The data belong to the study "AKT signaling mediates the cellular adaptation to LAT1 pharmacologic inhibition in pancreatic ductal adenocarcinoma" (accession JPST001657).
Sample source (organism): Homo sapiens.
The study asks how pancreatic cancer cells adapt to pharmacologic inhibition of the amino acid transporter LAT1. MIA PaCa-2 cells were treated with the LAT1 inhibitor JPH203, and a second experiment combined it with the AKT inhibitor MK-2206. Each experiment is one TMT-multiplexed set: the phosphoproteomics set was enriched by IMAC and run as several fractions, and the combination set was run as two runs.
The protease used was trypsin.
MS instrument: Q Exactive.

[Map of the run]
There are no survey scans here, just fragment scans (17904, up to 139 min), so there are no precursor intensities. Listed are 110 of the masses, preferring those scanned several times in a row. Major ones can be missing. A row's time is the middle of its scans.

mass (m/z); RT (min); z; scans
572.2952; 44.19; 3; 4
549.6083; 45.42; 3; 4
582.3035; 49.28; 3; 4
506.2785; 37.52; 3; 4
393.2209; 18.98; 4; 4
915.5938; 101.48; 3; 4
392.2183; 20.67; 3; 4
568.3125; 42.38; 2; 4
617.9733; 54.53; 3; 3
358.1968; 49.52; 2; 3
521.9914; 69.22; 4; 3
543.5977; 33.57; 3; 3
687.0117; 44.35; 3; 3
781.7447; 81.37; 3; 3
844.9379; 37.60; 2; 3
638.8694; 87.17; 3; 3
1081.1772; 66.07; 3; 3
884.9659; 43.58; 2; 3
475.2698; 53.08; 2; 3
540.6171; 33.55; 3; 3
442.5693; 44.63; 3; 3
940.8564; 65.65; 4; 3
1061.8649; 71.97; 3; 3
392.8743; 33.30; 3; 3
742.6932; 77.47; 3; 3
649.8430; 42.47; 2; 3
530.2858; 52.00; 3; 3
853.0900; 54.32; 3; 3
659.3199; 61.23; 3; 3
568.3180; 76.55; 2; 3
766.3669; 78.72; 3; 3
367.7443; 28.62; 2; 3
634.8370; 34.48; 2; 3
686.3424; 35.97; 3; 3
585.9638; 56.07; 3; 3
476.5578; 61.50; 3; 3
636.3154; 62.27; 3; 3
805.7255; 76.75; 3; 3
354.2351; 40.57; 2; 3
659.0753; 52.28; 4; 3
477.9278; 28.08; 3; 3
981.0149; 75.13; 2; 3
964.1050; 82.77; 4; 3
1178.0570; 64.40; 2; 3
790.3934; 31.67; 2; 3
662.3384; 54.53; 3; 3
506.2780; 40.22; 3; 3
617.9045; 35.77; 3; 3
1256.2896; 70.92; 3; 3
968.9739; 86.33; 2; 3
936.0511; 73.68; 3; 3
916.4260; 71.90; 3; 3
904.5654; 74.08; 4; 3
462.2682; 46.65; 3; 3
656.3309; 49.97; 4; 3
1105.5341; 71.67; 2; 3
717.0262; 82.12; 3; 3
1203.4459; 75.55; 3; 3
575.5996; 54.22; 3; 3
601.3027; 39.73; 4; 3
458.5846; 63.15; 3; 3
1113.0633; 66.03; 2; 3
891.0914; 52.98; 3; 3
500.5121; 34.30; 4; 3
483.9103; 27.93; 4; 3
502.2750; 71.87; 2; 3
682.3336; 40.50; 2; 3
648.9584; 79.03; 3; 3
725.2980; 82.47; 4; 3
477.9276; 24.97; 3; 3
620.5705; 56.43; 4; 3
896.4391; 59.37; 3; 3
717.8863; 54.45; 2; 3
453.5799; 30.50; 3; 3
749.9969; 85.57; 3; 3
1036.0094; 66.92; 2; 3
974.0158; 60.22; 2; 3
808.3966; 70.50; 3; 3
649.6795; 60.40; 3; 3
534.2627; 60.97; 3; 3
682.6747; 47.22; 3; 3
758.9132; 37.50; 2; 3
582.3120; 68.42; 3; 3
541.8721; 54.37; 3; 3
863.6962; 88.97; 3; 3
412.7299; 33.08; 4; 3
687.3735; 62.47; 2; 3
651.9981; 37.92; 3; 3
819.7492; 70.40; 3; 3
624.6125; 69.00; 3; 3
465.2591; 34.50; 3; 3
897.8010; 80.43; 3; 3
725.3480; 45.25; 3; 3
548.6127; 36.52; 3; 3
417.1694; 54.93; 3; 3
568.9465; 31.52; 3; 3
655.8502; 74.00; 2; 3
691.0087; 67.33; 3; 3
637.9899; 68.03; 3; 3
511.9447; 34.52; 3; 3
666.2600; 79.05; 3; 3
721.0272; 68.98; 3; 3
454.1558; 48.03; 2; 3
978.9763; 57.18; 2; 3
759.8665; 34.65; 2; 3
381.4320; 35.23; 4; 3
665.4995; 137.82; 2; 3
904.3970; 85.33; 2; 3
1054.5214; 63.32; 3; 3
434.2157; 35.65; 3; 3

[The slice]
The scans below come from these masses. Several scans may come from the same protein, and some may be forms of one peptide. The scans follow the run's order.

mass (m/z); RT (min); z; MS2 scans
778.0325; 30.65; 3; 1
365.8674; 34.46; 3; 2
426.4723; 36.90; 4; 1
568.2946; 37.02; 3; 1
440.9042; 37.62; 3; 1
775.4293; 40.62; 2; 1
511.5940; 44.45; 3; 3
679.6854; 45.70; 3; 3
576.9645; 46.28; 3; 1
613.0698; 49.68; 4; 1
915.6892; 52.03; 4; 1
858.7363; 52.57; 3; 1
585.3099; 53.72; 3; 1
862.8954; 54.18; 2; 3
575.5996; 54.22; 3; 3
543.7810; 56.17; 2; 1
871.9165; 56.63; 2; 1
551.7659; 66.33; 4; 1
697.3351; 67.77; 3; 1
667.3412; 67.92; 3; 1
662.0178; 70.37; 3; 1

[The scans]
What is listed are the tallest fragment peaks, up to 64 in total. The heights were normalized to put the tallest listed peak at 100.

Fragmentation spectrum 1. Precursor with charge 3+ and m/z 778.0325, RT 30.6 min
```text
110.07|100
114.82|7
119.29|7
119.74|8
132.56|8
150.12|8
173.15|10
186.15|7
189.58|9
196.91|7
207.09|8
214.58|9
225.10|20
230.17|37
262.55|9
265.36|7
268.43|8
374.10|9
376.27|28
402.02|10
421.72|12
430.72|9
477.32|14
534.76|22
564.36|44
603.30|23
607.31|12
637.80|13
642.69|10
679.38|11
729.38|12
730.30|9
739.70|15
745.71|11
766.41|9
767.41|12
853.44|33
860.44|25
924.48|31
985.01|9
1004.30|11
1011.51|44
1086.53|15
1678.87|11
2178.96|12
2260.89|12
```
Assigned peaks: y1 +K(+229.16) at 376.27; y2 +T at 477.32; y3 +S at 564.36; y4 +D at 679.38; y5 +S at 766.41; y6 +S at 853.44; y7 +A at 924.48; y8 +S at 1011.51; b7-H3PO4 at 860.44; b7-H3PO4^2 at 430.72; b9-H3PO4 at 1086.53; int HS-H2O at 207.09; int HS at 225.10; immonium H at 110.07; intact tag at 230.17
Assignment: (+229.16)-RGSSSSS(+79.97)PEHSASSDSTK(+229.16) (prob. 0.40); or (+229.16)-RGSS(+79.97)SSSPEHSASSDSTK(+229.16) (prob. 0.15); or (+229.16)-RGS(+79.97)SSSSPEHSASSDSTK(+229.16) (prob. 0.15); or (+229.16)-RGSSS(+79.97)SSPEHSASSDSTK(+229.16) (prob. 0.15)

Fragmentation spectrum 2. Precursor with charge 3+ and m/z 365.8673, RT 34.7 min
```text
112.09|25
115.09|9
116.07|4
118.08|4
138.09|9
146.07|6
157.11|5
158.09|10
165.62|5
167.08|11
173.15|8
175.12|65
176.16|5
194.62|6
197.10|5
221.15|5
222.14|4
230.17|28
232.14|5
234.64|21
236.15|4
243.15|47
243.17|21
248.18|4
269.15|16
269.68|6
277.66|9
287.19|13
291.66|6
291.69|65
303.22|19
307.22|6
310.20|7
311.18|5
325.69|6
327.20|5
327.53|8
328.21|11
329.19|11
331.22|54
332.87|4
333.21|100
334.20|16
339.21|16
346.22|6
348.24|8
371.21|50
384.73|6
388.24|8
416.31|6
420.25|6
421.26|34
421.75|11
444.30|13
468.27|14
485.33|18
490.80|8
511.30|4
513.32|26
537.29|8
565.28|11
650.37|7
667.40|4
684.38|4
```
Assigned peaks: y1 +R at 175.12; y3 +GR at 388.24; y3^2 at 194.62; y4^2 +P at 243.15; b1 +(+229.16)-T at 331.22; b2 +L at 444.30; y1-H2O at 157.11; y1-NH3 at 158.09; y3-NH3 at 371.21; y4-NH3 at 468.27; y4-NH3^2 at 234.64; y5-H3PO4^2 at 277.66; y6-H3PO4^2 at 334.20; b3-H3PO4 at 513.32; b5-H3PO4 at 667.40; a1 at 303.22; a2 at 416.31; parent-H3PO4^3 at 333.21; int PGR at 311.18; immonium R-NH3 at 112.09; intact tag at 230.17
Assignment: (+229.16)-TLS(+79.97)PGRR (prob. 0.99)

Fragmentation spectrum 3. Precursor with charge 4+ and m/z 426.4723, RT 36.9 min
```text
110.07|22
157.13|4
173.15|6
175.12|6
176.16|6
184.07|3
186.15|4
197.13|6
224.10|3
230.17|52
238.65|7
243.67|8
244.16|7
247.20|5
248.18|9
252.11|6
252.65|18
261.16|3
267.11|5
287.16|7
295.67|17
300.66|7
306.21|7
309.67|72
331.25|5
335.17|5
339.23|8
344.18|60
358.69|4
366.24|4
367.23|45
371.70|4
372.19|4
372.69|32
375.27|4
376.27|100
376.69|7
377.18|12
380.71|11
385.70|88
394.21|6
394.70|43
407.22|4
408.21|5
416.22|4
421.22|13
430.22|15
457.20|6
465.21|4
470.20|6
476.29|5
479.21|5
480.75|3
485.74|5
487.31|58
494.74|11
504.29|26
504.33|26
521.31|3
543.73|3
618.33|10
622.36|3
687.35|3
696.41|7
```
Assigned peaks: y1 +K(+229.16) at 376.27; y2 +Q at 504.33; b1 +(+229.16)-H at 367.23; b2 +H at 504.29; b2^2 at 252.65; b3 +N at 618.33; b3^2 at 309.67; b6^2 +S(+79.97)TA at 479.21; b7^2 +E at 543.73; y2-NH3 at 487.31; y2-NH3^2 at 244.16; b3-H2O^2 at 300.66; b4-H3PO4 at 687.35; b4-H3PO4^2 at 344.18; b5-H3PO4^2 at 394.70; b6-H3PO4^2 at 430.22; b6-H2O^2 at 470.20; b7-H3PO4^2 at 494.74; a1 at 339.23; a2 at 476.29; int HN at 252.11; immonium H at 110.07; intact tag at 230.17
Assignment: (+229.16)-HHNS(+79.97)TAELQK(+229.16) (prob. 0.90); or (+229.16)-HHNST(+79.97)AELQK(+229.16) (prob. 0.05)

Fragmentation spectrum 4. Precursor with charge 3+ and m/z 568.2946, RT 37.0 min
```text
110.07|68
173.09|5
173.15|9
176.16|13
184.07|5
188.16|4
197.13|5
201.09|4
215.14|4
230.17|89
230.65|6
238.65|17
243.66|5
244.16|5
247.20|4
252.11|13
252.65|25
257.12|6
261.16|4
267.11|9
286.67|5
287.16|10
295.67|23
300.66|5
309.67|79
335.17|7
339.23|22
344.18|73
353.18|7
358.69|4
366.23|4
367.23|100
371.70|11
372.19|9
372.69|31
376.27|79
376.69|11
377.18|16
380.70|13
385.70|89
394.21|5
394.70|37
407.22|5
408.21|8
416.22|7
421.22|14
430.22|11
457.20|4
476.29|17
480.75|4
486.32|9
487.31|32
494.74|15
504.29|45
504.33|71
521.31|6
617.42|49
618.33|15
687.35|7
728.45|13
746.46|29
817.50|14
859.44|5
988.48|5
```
Same neutral mass as scan 3, at another charge and at about the same time. Shared peaks include that scan's b1, b2, b2^2, b3, b3^2, y1 and y2.
Assigned peaks: y1 +K(+229.16) at 376.27; y2 +Q at 504.33; y3 +L at 617.42; y4 +E at 746.46; y5 +A at 817.50; b1 +(+229.16)-H at 367.23; b2 +H at 504.29; b2^2 at 252.65; b3 +N at 618.33; b3^2 at 309.67; y2-H2O at 486.32; y2-NH3 at 487.31; y2-NH3^2 at 244.16; y4-H2O at 728.45; b3-H2O^2 at 300.66; b4-H3PO4 at 687.35; b4-H3PO4^2 at 344.18; b5-H3PO4^2 at 394.70; b6-H3PO4 at 859.44; b6-H3PO4^2 at 430.22; b7-H3PO4 at 988.48; b7-H3PO4^2 at 494.74; a1 at 339.23; a2 at 476.29; int TA at 173.09; int AE at 201.09; int HN at 252.11; immonium H at 110.07; intact tag at 230.17
Assignment: (+229.16)-HHNS(+79.97)TAELQK(+229.16) (prob. 0.65); or (+229.16)-HHNST(+79.97)AELQK(+229.16) (prob. 0.35)

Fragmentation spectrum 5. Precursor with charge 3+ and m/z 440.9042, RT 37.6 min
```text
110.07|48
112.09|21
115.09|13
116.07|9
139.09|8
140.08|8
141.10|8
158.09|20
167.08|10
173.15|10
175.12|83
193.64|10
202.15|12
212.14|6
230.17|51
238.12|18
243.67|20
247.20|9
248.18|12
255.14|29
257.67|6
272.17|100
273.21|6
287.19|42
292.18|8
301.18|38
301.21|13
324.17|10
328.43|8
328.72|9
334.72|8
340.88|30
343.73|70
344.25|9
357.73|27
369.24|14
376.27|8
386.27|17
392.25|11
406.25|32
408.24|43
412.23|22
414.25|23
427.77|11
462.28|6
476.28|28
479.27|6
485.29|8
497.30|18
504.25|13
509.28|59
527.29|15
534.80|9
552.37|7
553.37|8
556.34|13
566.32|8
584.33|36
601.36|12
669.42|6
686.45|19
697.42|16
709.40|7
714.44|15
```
Assigned peaks: y1 +R at 175.12; y2 +P at 272.17; b1 +(+229.16)-R at 386.27; b1^2 at 193.64; b2^2 +Q at 257.67; b3 +S at 601.36; b3^2 at 301.18; b4 +L at 714.44; b4^2 at 357.73; b5^2 +P at 406.25; y1-NH3 at 158.09; y2-NH3 at 255.14; y4-H3PO4 at 412.23; y5-H3PO4 at 509.28; y7-H3PO4 at 709.40; b2-NH3 at 497.30; b3-NH3 at 584.33; b3-H2O^2 at 292.18; b4-NH3 at 697.42; b7-H3PO4^2 at 476.28; a4 at 686.45; parent-H3PO4^3 at 408.24; immonium R-NH3 at 112.09; intact tag at 230.17
Assignment: (+229.16)-RQSLPAS(+79.97)PR (prob. 0.99)

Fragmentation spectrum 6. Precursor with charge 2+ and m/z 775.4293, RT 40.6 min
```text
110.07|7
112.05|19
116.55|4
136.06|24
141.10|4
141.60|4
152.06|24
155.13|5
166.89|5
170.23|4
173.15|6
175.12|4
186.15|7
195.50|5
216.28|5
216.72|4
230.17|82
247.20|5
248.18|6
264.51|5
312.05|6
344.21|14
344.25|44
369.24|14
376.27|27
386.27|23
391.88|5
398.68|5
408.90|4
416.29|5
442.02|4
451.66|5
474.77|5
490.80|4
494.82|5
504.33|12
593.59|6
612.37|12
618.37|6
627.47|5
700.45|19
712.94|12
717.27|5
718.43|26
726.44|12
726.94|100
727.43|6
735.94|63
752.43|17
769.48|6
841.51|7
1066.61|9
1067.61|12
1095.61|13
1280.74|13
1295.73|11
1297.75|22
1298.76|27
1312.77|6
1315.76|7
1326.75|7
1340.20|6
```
Assigned peaks: y1 +K(+229.16) at 376.27; y2 +Q at 504.33; y4 +PV at 700.45; b1 +(+229.16)-R at 386.27; b3 +PE at 612.37; y5-H3PO4 at 769.48; y8-H3PO4 at 1066.61; b5-H3PO4 at 752.43; b7-H3PO4^2 at 474.77; parent-H3PO4^2 at 726.44; intact tag at 230.17
Assignment: (+229.16)-RPEAS(+79.97)PVQK(+229.16) (prob. 0.99)

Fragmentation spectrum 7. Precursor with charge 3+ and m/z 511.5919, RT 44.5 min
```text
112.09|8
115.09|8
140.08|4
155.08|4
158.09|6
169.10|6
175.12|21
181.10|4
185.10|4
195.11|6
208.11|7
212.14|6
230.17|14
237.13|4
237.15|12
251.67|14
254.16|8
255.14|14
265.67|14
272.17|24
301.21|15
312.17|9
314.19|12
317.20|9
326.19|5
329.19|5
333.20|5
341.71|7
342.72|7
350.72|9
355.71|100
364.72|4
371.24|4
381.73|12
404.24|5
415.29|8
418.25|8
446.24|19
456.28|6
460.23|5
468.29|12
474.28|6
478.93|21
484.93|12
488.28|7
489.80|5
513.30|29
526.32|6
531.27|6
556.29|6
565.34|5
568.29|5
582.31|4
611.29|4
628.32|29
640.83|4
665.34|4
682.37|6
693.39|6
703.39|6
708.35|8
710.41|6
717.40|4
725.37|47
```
Assigned peaks: y1 +R at 175.12; y2 +P at 272.17; y3 +G at 329.19; y4 +M at 460.23; y5 +A at 531.27; y6 +P at 628.32; y7 +P at 725.37; b1 +(+229.16)-S at 317.20; b2^2 +R at 237.15; b3^2 +G at 265.67; b4^2 +P at 314.19; y1-NH3 at 158.09; y2-H2O at 254.16; y2-NH3 at 255.14; y3-NH3 at 312.17; y6-NH3 at 611.29; y7-NH3 at 708.35; b2-NH3 at 456.28; b3-NH3 at 513.30; b5-H3PO4 at 710.41; b5-H3PO4^2 at 355.71; b6-H3PO4^2 at 404.24; b8-H3PO4^2 at 488.28; b10-H3PO4^2 at 582.31; parent-H3PO4^3 at 478.93; int GP at 155.08; int PA at 169.10; int PP at 195.11; immonium R-NH3 at 112.09; intact tag at 230.17
Assignment: (+229.16)-SRGPT(+79.97)PPAMGPR (prob. 0.99)

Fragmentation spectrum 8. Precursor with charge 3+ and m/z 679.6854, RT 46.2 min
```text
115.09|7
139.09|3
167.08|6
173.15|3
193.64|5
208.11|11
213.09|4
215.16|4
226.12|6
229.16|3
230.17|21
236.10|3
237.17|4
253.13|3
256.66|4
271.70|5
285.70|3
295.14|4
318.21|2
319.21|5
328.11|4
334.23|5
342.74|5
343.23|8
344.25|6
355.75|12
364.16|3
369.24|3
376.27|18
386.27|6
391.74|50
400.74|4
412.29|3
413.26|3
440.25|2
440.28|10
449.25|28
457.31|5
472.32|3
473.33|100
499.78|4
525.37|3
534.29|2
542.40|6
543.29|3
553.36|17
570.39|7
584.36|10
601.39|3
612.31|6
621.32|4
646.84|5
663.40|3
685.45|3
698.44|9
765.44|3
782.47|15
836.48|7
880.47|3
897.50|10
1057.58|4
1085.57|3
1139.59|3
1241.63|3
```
Assigned peaks: none
Assignment: no reliable match

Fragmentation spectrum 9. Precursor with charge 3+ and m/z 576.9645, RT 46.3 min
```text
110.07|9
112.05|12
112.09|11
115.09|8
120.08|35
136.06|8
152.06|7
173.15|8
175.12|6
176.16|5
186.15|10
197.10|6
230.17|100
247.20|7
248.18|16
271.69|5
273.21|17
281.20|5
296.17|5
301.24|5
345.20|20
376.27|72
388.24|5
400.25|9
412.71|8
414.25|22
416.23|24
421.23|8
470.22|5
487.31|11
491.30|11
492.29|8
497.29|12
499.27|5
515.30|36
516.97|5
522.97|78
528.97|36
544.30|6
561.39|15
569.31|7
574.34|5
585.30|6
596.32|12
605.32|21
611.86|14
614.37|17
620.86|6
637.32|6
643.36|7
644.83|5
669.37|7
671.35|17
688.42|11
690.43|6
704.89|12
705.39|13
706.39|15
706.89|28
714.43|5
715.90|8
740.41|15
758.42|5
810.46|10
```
Assigned peaks: y1 +K(+229.16) at 376.27; y2 +D at 491.30; b1 +(+229.16)-D at 345.20; b2 +A at 416.23; b3 +V at 515.30; b4 +V at 614.37; b6^2 +GR at 414.25; y3-CH4SO at 574.34; b3-H2O at 497.29; b6-NH3 at 810.46; a2 at 388.24; a3 at 487.31; parent-H3PO4^3 at 544.30; immonium R-NH3 at 112.09; intact tag at 230.17
Assignment: (+229.16)-DAVVGRPS(+79.97)M(+15.99)DK(+229.16) (prob. 0.99)

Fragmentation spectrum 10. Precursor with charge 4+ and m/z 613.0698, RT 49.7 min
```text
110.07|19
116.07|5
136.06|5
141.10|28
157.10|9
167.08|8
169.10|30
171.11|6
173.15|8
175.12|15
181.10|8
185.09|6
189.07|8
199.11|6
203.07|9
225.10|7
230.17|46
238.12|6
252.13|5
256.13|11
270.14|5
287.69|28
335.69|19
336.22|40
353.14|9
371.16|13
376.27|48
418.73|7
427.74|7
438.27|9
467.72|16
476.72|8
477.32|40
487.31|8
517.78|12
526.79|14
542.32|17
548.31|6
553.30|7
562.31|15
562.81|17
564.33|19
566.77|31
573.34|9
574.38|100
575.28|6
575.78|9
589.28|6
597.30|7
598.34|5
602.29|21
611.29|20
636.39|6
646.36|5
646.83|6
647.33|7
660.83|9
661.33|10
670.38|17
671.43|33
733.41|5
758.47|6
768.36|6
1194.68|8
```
Assigned peaks: y1 +K(+229.16) at 376.27; y2 +T at 477.32; y3 +P at 574.38; y3^2 at 287.69; y4 +P at 671.43; y4^2 at 336.22; y5 +S at 758.47; b4 at 768.36; b6^2 +PS at 476.72; b8^2 +PT at 575.78; b9^2 +A at 611.29; b10^2 +V at 660.83; b3-H3PO4 at 542.32; b4-H3PO4 at 670.38; b4-H3PO4^2 at 335.69; b6-H3PO4^2 at 427.74; b6-H2O^2 at 467.72; b8-H3PO4^2 at 526.79; b8-H2O^2 at 566.77; b9-H3PO4^2 at 562.31; b9-H2O^2 at 602.29; int PA-CO at 141.10; int PS-CO at 157.10; int PS-H2O at 167.08; int PA at 169.10; int AV at 171.11; int PT-H2O at 181.10; int PS at 185.09; int PT at 199.11; int SD at 203.07; int PAS-H2O at 238.12; int PTA-H2O at 252.13; int PAS at 256.13; int PTA at 270.14; int PASD at 371.16; int PSPTAV at 553.30; intact tag at 230.17; b9-H3PO4^2 iso1 at 562.81; b10^2 iso1 at 661.33
Assignment: (+229.16)-RSS(+79.97)QPSPTAVPASDSPPTK(+229.16) selected as M+1 (prob. 0.50); or (+229.16)-RS(+79.97)SQPSPTAVPASDSPPTK(+229.16) selected as M+1 (prob. 0.50)

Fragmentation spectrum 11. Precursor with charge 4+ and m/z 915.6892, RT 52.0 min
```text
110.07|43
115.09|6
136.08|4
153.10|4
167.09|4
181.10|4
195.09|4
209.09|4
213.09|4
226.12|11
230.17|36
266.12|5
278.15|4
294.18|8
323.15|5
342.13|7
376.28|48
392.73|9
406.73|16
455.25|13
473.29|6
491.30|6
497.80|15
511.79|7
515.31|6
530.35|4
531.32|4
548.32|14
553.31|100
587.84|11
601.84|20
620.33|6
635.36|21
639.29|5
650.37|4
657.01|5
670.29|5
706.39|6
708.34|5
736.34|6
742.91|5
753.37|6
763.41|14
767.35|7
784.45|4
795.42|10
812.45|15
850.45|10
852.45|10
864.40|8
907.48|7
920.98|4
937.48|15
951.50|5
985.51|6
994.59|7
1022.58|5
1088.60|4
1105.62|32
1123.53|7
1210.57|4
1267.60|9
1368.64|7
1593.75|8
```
Assigned peaks: y1 +K(+229.16) at 376.28; y2 +D at 491.30; y3 +G at 548.32; y4 +S at 635.36; y5 +A at 706.39; y6 +G at 763.41; y7 +S at 850.45; y8 +S at 937.48; y10 +GE at 1123.53; y11 +S at 1210.57; y12 +G at 1267.60; y13 +T at 1368.64; y15 +PQ at 1593.75; b2 +(+229.16)-ER at 515.31; b5 +PAE at 812.45; b5^2 at 406.73; b6^2 +P at 455.25; b7 +L at 1022.58; b7^2 at 511.79; y2-H2O at 473.29; b5-NH3 at 795.42; b8-H3PO4 at 1105.62; b8-H3PO4^2 at 553.31; b9-H3PO4^2 at 601.84; b10-H3PO4^2 at 650.37; b14-H3PO4^2 at 852.45; b15-H3PO4^2 at 920.98; a5 at 784.45; a7 at 994.59; int GH-CO at 167.09; int GH at 195.09; int QP at 226.12; int HQ at 266.12; int GHQ at 323.15; int PPSYGH at 639.29; int PSYGHQ at 670.29; immonium H at 110.07; immonium Y at 136.08; intact tag at 230.17
Assignment: (+229.16)-ERPAEPLT(+79.97)PPPSYGHQPQTGSGESSGASGDK(+229.16) (prob. 0.99)

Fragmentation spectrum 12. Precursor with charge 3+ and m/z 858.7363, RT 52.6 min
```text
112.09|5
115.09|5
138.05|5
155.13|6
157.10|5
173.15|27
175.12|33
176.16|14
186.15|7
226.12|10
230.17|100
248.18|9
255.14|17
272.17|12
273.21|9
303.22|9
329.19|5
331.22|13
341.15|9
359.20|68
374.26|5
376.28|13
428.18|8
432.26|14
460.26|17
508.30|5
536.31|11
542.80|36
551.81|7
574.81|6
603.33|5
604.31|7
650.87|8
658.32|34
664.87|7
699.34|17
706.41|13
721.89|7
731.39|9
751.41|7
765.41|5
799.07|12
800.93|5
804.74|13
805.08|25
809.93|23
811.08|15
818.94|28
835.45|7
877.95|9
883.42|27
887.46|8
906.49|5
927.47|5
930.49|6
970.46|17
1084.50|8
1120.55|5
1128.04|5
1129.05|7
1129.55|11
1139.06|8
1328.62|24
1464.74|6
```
Assigned peaks: y1 +R at 175.12; y2 +P at 272.17; y3 +S at 359.20; y6 +PQD at 699.34; y8 +PS at 883.42; y9 +S at 970.46; y10 +N at 1084.50; y12 +PF at 1328.62; b1 +(+229.16)-T at 331.22; b2 +E at 460.26; y2-NH3 at 255.14; y14-H3PO4^2 at 877.95; b4-CH4SO at 658.32; b6-H3PO4^2 at 574.81; a1 at 303.22; a2 at 432.26; int PQD at 341.15; int SPQD at 428.18; immonium R-NH3 at 112.09; intact tag at 230.17
Assignment: (+229.16)-TEM(+15.99)DK(+229.16)S(+79.97)PFNSPSPQDSPR (prob. 0.99)

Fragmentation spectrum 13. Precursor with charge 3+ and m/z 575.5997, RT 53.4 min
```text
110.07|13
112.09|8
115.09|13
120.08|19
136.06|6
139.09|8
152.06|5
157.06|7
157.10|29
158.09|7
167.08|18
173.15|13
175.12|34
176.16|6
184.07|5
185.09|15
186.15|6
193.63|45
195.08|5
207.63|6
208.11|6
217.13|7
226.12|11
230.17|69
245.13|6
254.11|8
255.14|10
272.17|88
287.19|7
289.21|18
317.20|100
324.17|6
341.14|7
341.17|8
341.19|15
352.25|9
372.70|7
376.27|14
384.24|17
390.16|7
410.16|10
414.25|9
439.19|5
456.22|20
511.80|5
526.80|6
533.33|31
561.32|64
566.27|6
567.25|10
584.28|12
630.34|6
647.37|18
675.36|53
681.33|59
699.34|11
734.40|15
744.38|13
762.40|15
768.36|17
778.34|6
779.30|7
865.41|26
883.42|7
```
Assigned peaks: y1 +R at 175.12; y2 +P at 272.17; y6^2 at 390.16; b1 +(+229.16)-S at 317.20; b2 +P at 414.25; b3 +F at 561.32; b4 +N at 675.36; b5 +S at 762.40; y1-NH3 at 158.09; y2-NH3 at 255.14; y3-H3PO4 at 341.19; y4-H3PO4 at 456.22; y5-H3PO4 at 584.28; y6-H3PO4 at 681.33; y6-H3PO4^2 at 341.17; y7-H3PO4 at 768.36; y8-H3PO4 at 865.41; b5-H2O at 744.38; a1 at 289.21; a3 at 533.33; a4 at 647.37; a5 at 734.40; int SP-CO at 157.10; int SP-H2O at 167.08; int SP at 185.09; int PF-CO at 217.13; int PQ at 226.12; int PF at 245.13; int PQD at 341.14; immonium R-NH3 at 112.09; immonium F at 120.08; intact tag at 230.17
Assignment: (+229.16)-SPFNSPSPQDS(+79.97)PR (prob. 0.99)

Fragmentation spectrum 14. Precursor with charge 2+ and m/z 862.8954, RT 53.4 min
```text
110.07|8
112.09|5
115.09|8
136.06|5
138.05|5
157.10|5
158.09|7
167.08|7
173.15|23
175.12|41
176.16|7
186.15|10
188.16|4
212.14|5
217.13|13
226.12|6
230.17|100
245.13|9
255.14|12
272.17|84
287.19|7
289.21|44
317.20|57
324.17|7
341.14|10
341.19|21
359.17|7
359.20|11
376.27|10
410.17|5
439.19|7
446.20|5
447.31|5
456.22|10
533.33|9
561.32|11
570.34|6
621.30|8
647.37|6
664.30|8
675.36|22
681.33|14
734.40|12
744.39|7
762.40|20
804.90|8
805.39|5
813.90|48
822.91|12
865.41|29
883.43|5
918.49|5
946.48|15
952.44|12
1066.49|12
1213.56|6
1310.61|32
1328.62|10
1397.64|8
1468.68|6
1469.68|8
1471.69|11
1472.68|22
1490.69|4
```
Same neutral mass as scan 13, in a different charge state and at about the same time. Shared peaks include that scan's b1, b3, b4, b5, y1 and y2.
Assigned peaks: y1 +R at 175.12; y2 +P at 272.17; b1 +(+229.16)-S at 317.20; b3 +PF at 561.32; b4 +N at 675.36; b5 +S at 762.40; b7 +PS at 946.48; y1-NH3 at 158.09; y2-NH3 at 255.14; y3-H3PO4 at 341.19; y4-H3PO4 at 456.22; y6-H3PO4 at 681.33; y8-H3PO4 at 865.41; y9-H3PO4 at 952.44; y10-H3PO4 at 1066.49; y11-H3PO4 at 1213.56; y12-H3PO4 at 1310.61; b5-H2O at 744.39; a1 at 289.21; a3 at 533.33; a4 at 647.37; a5 at 734.40; a7 at 918.49; parent-H3PO4^2 at 813.90; int PF-CO at 217.13; int PQ at 226.12; int PF at 245.13; int PQD at 341.14; int PFN at 359.17; int PFNS at 446.20; immonium R-NH3 at 112.09; intact tag at 230.17
Assignment: (+229.16)-SPFNSPSPQDS(+79.97)PR (prob. 0.99)

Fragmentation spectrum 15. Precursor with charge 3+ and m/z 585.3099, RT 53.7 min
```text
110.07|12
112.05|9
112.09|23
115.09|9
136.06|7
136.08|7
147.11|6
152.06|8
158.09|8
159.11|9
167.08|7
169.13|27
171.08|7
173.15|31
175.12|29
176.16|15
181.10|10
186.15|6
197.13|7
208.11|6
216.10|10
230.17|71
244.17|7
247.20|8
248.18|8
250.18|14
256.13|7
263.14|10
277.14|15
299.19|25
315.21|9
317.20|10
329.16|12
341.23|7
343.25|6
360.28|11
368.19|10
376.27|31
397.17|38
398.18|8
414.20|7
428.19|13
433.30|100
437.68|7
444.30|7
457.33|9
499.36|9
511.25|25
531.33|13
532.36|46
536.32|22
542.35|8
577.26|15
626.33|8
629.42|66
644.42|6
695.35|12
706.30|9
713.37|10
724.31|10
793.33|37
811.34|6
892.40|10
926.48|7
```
Assigned peaks: y1 +K(+229.16) at 376.27; y2 +G at 433.30; y3 +V at 532.36; y4 +P at 629.42; y4^2 at 315.21; b1 +(+229.16)-S(+79.97) at 397.17; b4 +PTE at 724.31; b5 +S at 811.34; b3-H2O at 577.26; b4-H3PO4 at 626.33; b4-H2O at 706.30; b5-H3PO4 at 713.37; b5-H2O at 793.33; b6-H2O at 892.40; b7-H3PO4 at 926.48; intact tag at 230.17
Assignment: (+229.16)-S(+79.97)PTESVNTPVGK(+229.16) (prob. 0.98)

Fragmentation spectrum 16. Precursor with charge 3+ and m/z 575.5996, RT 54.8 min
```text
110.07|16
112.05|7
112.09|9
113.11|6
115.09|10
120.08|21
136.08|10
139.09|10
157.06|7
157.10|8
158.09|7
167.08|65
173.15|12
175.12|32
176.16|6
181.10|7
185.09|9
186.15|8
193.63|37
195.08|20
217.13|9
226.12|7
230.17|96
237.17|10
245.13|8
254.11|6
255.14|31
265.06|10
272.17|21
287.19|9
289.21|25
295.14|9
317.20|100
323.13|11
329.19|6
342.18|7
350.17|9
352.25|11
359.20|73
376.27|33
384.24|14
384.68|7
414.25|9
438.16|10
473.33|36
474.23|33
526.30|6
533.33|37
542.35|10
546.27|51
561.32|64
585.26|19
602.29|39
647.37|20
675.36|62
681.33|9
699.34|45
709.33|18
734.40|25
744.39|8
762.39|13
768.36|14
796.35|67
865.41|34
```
The same precursor as scan 13. A modification may sit on another residue here, which would move the fragments between the two sites. Shared peaks include that scan's b1, b2, b3, b4, b5, y1 and y2.
Assigned peaks: y1 +R at 175.12; y2 +P at 272.17; y3 +S at 359.20; y4 +D at 474.23; y5 +Q at 602.29; y6 +P at 699.34; y6^2 at 350.17; b1 +(+229.16)-S at 317.20; b2 +P at 414.25; b3 +F at 561.32; b4 +N at 675.36; b5 +S at 762.39; y1-NH3 at 158.09; y2-NH3 at 255.14; y3-NH3 at 342.18; y5-NH3 at 585.26; y6-H2O at 681.33; y7-H3PO4 at 768.36; y7-H3PO4^2 at 384.68; y8-H3PO4 at 865.41; b5-H2O at 744.39; a1 at 289.21; a3 at 533.33; a4 at 647.37; a5 at 734.40; int SP-CO at 157.10; int SP-H2O at 167.08; int SP at 185.09; int PF-CO at 217.13; int PQ at 226.12; int PF at 245.13; int PS(+79.97) at 265.06; immonium R-NH3 at 112.09; immonium F at 120.08; intact tag at 230.17
Assignment: (+229.16)-SPFNSPS(+79.97)PQDSPR (prob. 0.99)

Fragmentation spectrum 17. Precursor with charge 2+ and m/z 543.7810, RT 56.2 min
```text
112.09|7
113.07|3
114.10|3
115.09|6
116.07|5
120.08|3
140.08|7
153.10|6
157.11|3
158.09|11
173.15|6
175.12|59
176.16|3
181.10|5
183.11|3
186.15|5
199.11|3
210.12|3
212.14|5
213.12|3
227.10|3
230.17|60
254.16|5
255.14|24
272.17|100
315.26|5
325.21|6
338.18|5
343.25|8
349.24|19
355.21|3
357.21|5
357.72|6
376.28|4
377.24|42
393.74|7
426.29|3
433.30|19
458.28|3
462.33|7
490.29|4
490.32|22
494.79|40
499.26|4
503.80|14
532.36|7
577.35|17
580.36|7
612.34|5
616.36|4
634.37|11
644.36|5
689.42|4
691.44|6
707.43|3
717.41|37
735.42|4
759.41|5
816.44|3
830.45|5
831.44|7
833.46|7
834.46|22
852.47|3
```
Assigned peaks: y1 +R at 175.12; y2 +P at 272.17; b1 +(+229.16)-F at 377.24; b2 +I at 490.32; b3 +S at 577.35; b4 +G at 634.37; y1-H2O at 157.11; y1-NH3 at 158.09; y2-H2O at 254.16; y2-NH3 at 255.14; y3-H3PO4 at 355.21; y5-H3PO4 at 499.26; y6-H3PO4 at 612.34; b4-H2O at 616.36; b5-H3PO4 at 717.41; a1 at 349.24; a2 at 462.33; parent-H3PO4^2 at 494.79; immonium R-NH3 at 112.09; immonium F at 120.08; intact tag at 230.17
Assignment: (+229.16)-FISGT(+79.97)PR (prob. 0.99)

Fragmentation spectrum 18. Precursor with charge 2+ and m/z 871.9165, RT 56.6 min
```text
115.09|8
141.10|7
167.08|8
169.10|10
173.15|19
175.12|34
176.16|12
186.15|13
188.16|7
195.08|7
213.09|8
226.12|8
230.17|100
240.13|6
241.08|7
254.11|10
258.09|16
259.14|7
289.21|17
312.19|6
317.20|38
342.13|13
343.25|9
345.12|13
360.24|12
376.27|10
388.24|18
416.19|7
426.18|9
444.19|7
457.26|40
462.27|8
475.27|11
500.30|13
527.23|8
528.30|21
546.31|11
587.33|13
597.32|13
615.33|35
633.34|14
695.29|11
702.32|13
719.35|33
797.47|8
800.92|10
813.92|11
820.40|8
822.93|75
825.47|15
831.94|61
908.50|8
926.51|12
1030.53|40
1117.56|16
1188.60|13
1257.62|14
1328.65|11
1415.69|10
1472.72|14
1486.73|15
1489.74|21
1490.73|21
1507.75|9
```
Assigned peaks: y1 +R at 175.12; y4 +SVT at 462.27; y6 +PC(+57.02) at 719.35; y7 +T at 820.40; y9 +PL at 1030.53; y10 +S at 1117.56; y11 +A at 1188.60; b1 +(+229.16)-S at 317.20; b2 +A at 388.24; y2-NH3 at 259.14; y6-NH3 at 702.32; y12-H3PO4 at 1257.62; y13-H3PO4 at 1328.65; b3-H3PO4 at 457.26; b4-H3PO4 at 528.30; b5-H3PO4 at 615.33; b5-H2O at 695.29; b7-H3PO4 at 825.47; b8-H3PO4 at 926.51; a1 at 289.21; a2 at 360.24; parent-H3PO4^2 at 822.93; int PC(+57.02) at 258.09; int PLT at 312.19; int PC(+57.02)S at 345.12; int PC(+57.02)SV at 444.19; intact tag at 230.17
Assignment: (+229.16)-SAS(+79.97)ASPLTPC(+57.02)SVTR (prob. 0.75); or (+229.16)-SASAS(+79.97)PLTPC(+57.02)SVTR (prob. 0.15)

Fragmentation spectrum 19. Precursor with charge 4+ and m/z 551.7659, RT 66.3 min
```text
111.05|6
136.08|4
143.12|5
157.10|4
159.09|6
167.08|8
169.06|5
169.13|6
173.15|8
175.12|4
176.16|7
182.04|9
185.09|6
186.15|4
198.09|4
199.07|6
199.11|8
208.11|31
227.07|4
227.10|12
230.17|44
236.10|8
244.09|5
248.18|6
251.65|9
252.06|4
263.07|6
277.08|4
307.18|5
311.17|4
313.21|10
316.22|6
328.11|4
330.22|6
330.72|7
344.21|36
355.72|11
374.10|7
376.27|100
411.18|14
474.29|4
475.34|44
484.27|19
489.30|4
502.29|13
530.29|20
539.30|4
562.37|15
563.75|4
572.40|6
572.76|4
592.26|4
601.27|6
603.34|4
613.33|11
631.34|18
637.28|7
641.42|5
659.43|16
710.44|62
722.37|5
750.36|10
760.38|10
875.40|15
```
Assigned peaks: y1 +K(+229.16) at 376.27; y2 +V at 475.34; y3 +P at 572.40; y4 +S at 659.43; y4^2 at 330.22; b1 +(+229.16)-N at 344.21; b2 +W at 530.29; b3 +T at 631.34; b4 +E at 760.38; b5 +D at 875.40; y4-H2O at 641.42; b3-H2O at 613.33; a1 at 316.22; a2 at 502.29; a3 at 603.34; int SP-CO at 157.10; int SP-H2O at 167.08; int SP at 185.09; int EGG at 244.09; int DM(+15.99) at 263.07; int M(+15.99)E at 277.08; immonium W at 159.09; intact tag at 230.17
Assignment: (+229.16)-NWTEDM(+15.99)EGGIS(+79.97)SPVK(+229.16) (prob. 0.90); or (+229.16)-NWTEDM(+15.99)EGGISS(+79.97)PVK(+229.16) (prob. 0.05)

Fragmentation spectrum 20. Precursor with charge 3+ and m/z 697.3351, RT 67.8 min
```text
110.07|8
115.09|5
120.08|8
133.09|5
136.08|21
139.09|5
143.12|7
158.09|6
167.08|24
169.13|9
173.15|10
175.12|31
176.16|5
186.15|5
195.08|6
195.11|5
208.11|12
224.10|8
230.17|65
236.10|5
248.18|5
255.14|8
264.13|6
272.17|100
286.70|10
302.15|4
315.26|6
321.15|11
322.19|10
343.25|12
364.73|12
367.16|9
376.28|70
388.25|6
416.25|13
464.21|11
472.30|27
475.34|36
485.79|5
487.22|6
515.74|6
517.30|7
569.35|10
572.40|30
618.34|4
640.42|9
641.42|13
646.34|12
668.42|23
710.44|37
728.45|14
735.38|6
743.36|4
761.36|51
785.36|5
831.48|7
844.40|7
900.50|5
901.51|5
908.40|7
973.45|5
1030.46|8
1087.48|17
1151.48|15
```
Against scan 19, this peptide measures about 114.05 Da lighter. Recurring here: scan 19's y1, y2 and y3. Moved by the same mass: that scan's b2 to 416.25 (b1 here), b3 to 517.30 (b2 here), b4 to 646.34 (b3 here), b5 to 761.36 (b4 here).
Assigned peaks: y1 +K(+229.16) at 376.28; y2 +V at 475.34; y3 +P at 572.40; y3^2 at 286.70; b1 +(+229.16)-W at 416.25; b2 +T at 517.30; b3 +E at 646.34; b4 +D at 761.36; b5 +M(+15.99) at 908.40; b8 +EGG at 1151.48; y4-H3PO4 at 641.42; y5-H3PO4 at 728.45; y5-H3PO4^2 at 364.73; b4-H2O at 743.36; b5-CH4SO at 844.40; b6-CH4SO at 973.45; b7-CH4SO at 1030.46; b8-CH4SO at 1087.48; a1 at 388.25; a3 at 618.34; intact tag at 230.17
Assignment: (+229.16)-WTEDM(+15.99)EGGISS(+79.97)PVK(+229.16) (prob. 0.95)

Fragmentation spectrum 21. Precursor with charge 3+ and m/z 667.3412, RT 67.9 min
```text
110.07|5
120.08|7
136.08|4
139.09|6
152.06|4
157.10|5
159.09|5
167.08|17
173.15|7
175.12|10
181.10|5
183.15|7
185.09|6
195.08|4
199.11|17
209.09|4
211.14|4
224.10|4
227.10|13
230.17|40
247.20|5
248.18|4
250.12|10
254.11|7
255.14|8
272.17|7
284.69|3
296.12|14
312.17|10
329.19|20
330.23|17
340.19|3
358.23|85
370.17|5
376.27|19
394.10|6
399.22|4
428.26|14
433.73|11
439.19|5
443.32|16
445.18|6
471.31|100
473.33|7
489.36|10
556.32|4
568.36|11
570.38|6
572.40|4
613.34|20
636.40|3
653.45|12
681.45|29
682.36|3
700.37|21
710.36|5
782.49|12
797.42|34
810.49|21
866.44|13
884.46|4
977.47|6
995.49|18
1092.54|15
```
Assigned peaks: y1 +R at 175.12; y2 +P at 272.17; y3 +G at 329.19; y4 +V at 428.26; y5 +Q at 556.32; y6 +G at 613.34; y7 +S at 700.37; y8 +P at 797.42; y8^2 at 399.22; b1 +(+229.16)-Q at 358.23; b2 +L at 471.31; b3 +P at 568.36; b4 +L at 681.45; b5 +E at 810.49; y2-NH3 at 255.14; y3-NH3 at 312.17; y7-H2O at 682.36; y9-H3PO4 at 866.44; y9-H3PO4^2 at 433.73; y10-H3PO4 at 995.49; y11-H3PO4 at 1092.54; a1 at 330.23; a2 at 443.32; a4 at 653.45; a5 at 782.49; int VG at 157.10; int PS-H2O at 167.08; int LP-CO at 183.15; int PS at 185.09; int EP-CO at 199.11; int EP-H2O at 209.09; int LP at 211.14; int EP at 227.10; int PLE at 340.19; int PSGQ at 370.17; int PES(+79.97) at 394.10; intact tag at 230.17
Assignment: (+229.16)-QLPLEPES(+79.97)PSGQVGPR (prob. 0.99)

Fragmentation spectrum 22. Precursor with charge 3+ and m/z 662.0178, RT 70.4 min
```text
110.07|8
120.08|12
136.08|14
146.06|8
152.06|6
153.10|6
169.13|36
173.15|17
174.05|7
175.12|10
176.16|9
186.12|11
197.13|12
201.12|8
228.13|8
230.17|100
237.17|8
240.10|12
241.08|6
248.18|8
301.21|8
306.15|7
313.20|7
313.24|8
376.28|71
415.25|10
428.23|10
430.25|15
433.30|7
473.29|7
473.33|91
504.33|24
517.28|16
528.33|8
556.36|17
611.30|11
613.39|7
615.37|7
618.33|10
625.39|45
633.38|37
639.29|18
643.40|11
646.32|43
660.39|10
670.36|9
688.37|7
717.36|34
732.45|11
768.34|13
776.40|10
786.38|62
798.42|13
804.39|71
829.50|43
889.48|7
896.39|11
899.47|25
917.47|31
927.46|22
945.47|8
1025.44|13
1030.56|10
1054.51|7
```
Assigned peaks: y1 +K(+229.16) at 376.28; y2 +P at 473.33; y2^2 at 237.17; b1 +(+229.16)-A at 301.21; b2 +E at 430.25; b3 +S at 517.28; b4 +E at 646.32; b5 +A at 717.36; b6 +S at 804.39; b7 +L at 917.47; b8 +L at 1030.56; y3-H3PO4 at 556.36; y4-H3PO4 at 643.40; b6-H2O at 786.38; b7-H2O at 899.47; a4 at 618.33; a6 at 776.40; a7 at 889.48; int SL at 201.12; int LN at 228.13; intact tag at 230.17
Assignment: (+229.16)-AESEASLLNVST(+79.97)PK(+229.16) (prob. 0.90); or (+229.16)-AESEASLLNVS(+79.97)TPK(+229.16) (prob. 0.05)

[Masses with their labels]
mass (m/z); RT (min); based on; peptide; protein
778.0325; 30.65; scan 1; (+229.16)-RGSSSSS(+79.97)PEHSASSDSTK(+229.16) (site uncertain); USP36
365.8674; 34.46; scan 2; (+229.16)-TLS(+79.97)PGRR; PRP4K
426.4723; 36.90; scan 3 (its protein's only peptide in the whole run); (+229.16)-HHNS(+79.97)TAELQK(+229.16) (site uncertain); ABCC1 (rests on one peptide)
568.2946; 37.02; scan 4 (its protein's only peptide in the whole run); (+229.16)-HHNS(+79.97)TAELQK(+229.16) (site uncertain); ABCC1 (rests on one peptide)
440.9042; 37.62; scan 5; (+229.16)-RQSLPAS(+79.97)PR; MAP7D1
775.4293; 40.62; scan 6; (+229.16)-RPEAS(+79.97)PVQK(+229.16); MAP7D1
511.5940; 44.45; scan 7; (+229.16)-SRGPT(+79.97)PPAMGPR; MAP7D1
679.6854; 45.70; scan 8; unlabelled; -
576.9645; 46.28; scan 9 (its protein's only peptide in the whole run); (+229.16)-DAVVGRPS(+79.97)M(+15.99)DK(+229.16); ATL3 (rests on one peptide)
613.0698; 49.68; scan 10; (+229.16)-RSS(+79.97)QPSPTAVPASDSPPTK(+229.16) selected as M+1 (site uncertain); MAP7D1
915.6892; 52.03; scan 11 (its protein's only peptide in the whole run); (+229.16)-ERPAEPLT(+79.97)PPPSYGHQPQTGSGESSGASGDK(+229.16); TGFB1I1 (rests on one peptide)
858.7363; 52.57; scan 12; (+229.16)-TEM(+15.99)DK(+229.16)S(+79.97)PFNSPSPQDSPR; NFIC
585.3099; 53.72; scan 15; (+229.16)-S(+79.97)PTESVNTPVGK(+229.16); MADD
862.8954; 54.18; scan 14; (+229.16)-SPFNSPSPQDS(+79.97)PR; NFIC
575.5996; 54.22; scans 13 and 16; (+229.16)-SPFNSPSPQDS(+79.97)PR; NFIC
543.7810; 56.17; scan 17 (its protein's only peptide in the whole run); (+229.16)-FISGT(+79.97)PR; DCAF1 (rests on one peptide)
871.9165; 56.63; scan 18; (+229.16)-SAS(+79.97)ASPLTPC(+57.02)SVTR (site uncertain); MAP7D1
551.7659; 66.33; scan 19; (+229.16)-NWTEDM(+15.99)EGGIS(+79.97)SPVK(+229.16) (site uncertain); NFIC
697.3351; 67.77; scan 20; (+229.16)-WTEDM(+15.99)EGGISS(+79.97)PVK(+229.16); NFIC
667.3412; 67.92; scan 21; (+229.16)-QLPLEPES(+79.97)PSGQVGPR; MAP7D1
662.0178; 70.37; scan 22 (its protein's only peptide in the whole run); (+229.16)-AESEASLLNVST(+79.97)PK(+229.16) (site uncertain); ATAD5 (rests on one peptide)

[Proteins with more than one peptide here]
- Scans 5, 6, 7, 10, 18 and 21: 6 peptides of MAP7 domain-containing protein 1 (MAP7D1, Q3KQU3). These scans cover residues 63-78, 93-104, 111-129, 364-377, 406-414 and 440-448 of its 841 residues.
- Scans 12, 13, 14, 16, 19 and 20: 4 peptides of Nuclear factor 1 C-type (NFIC, P08651). These scans cover residues 312-326 and 328-345 of its 508 residues.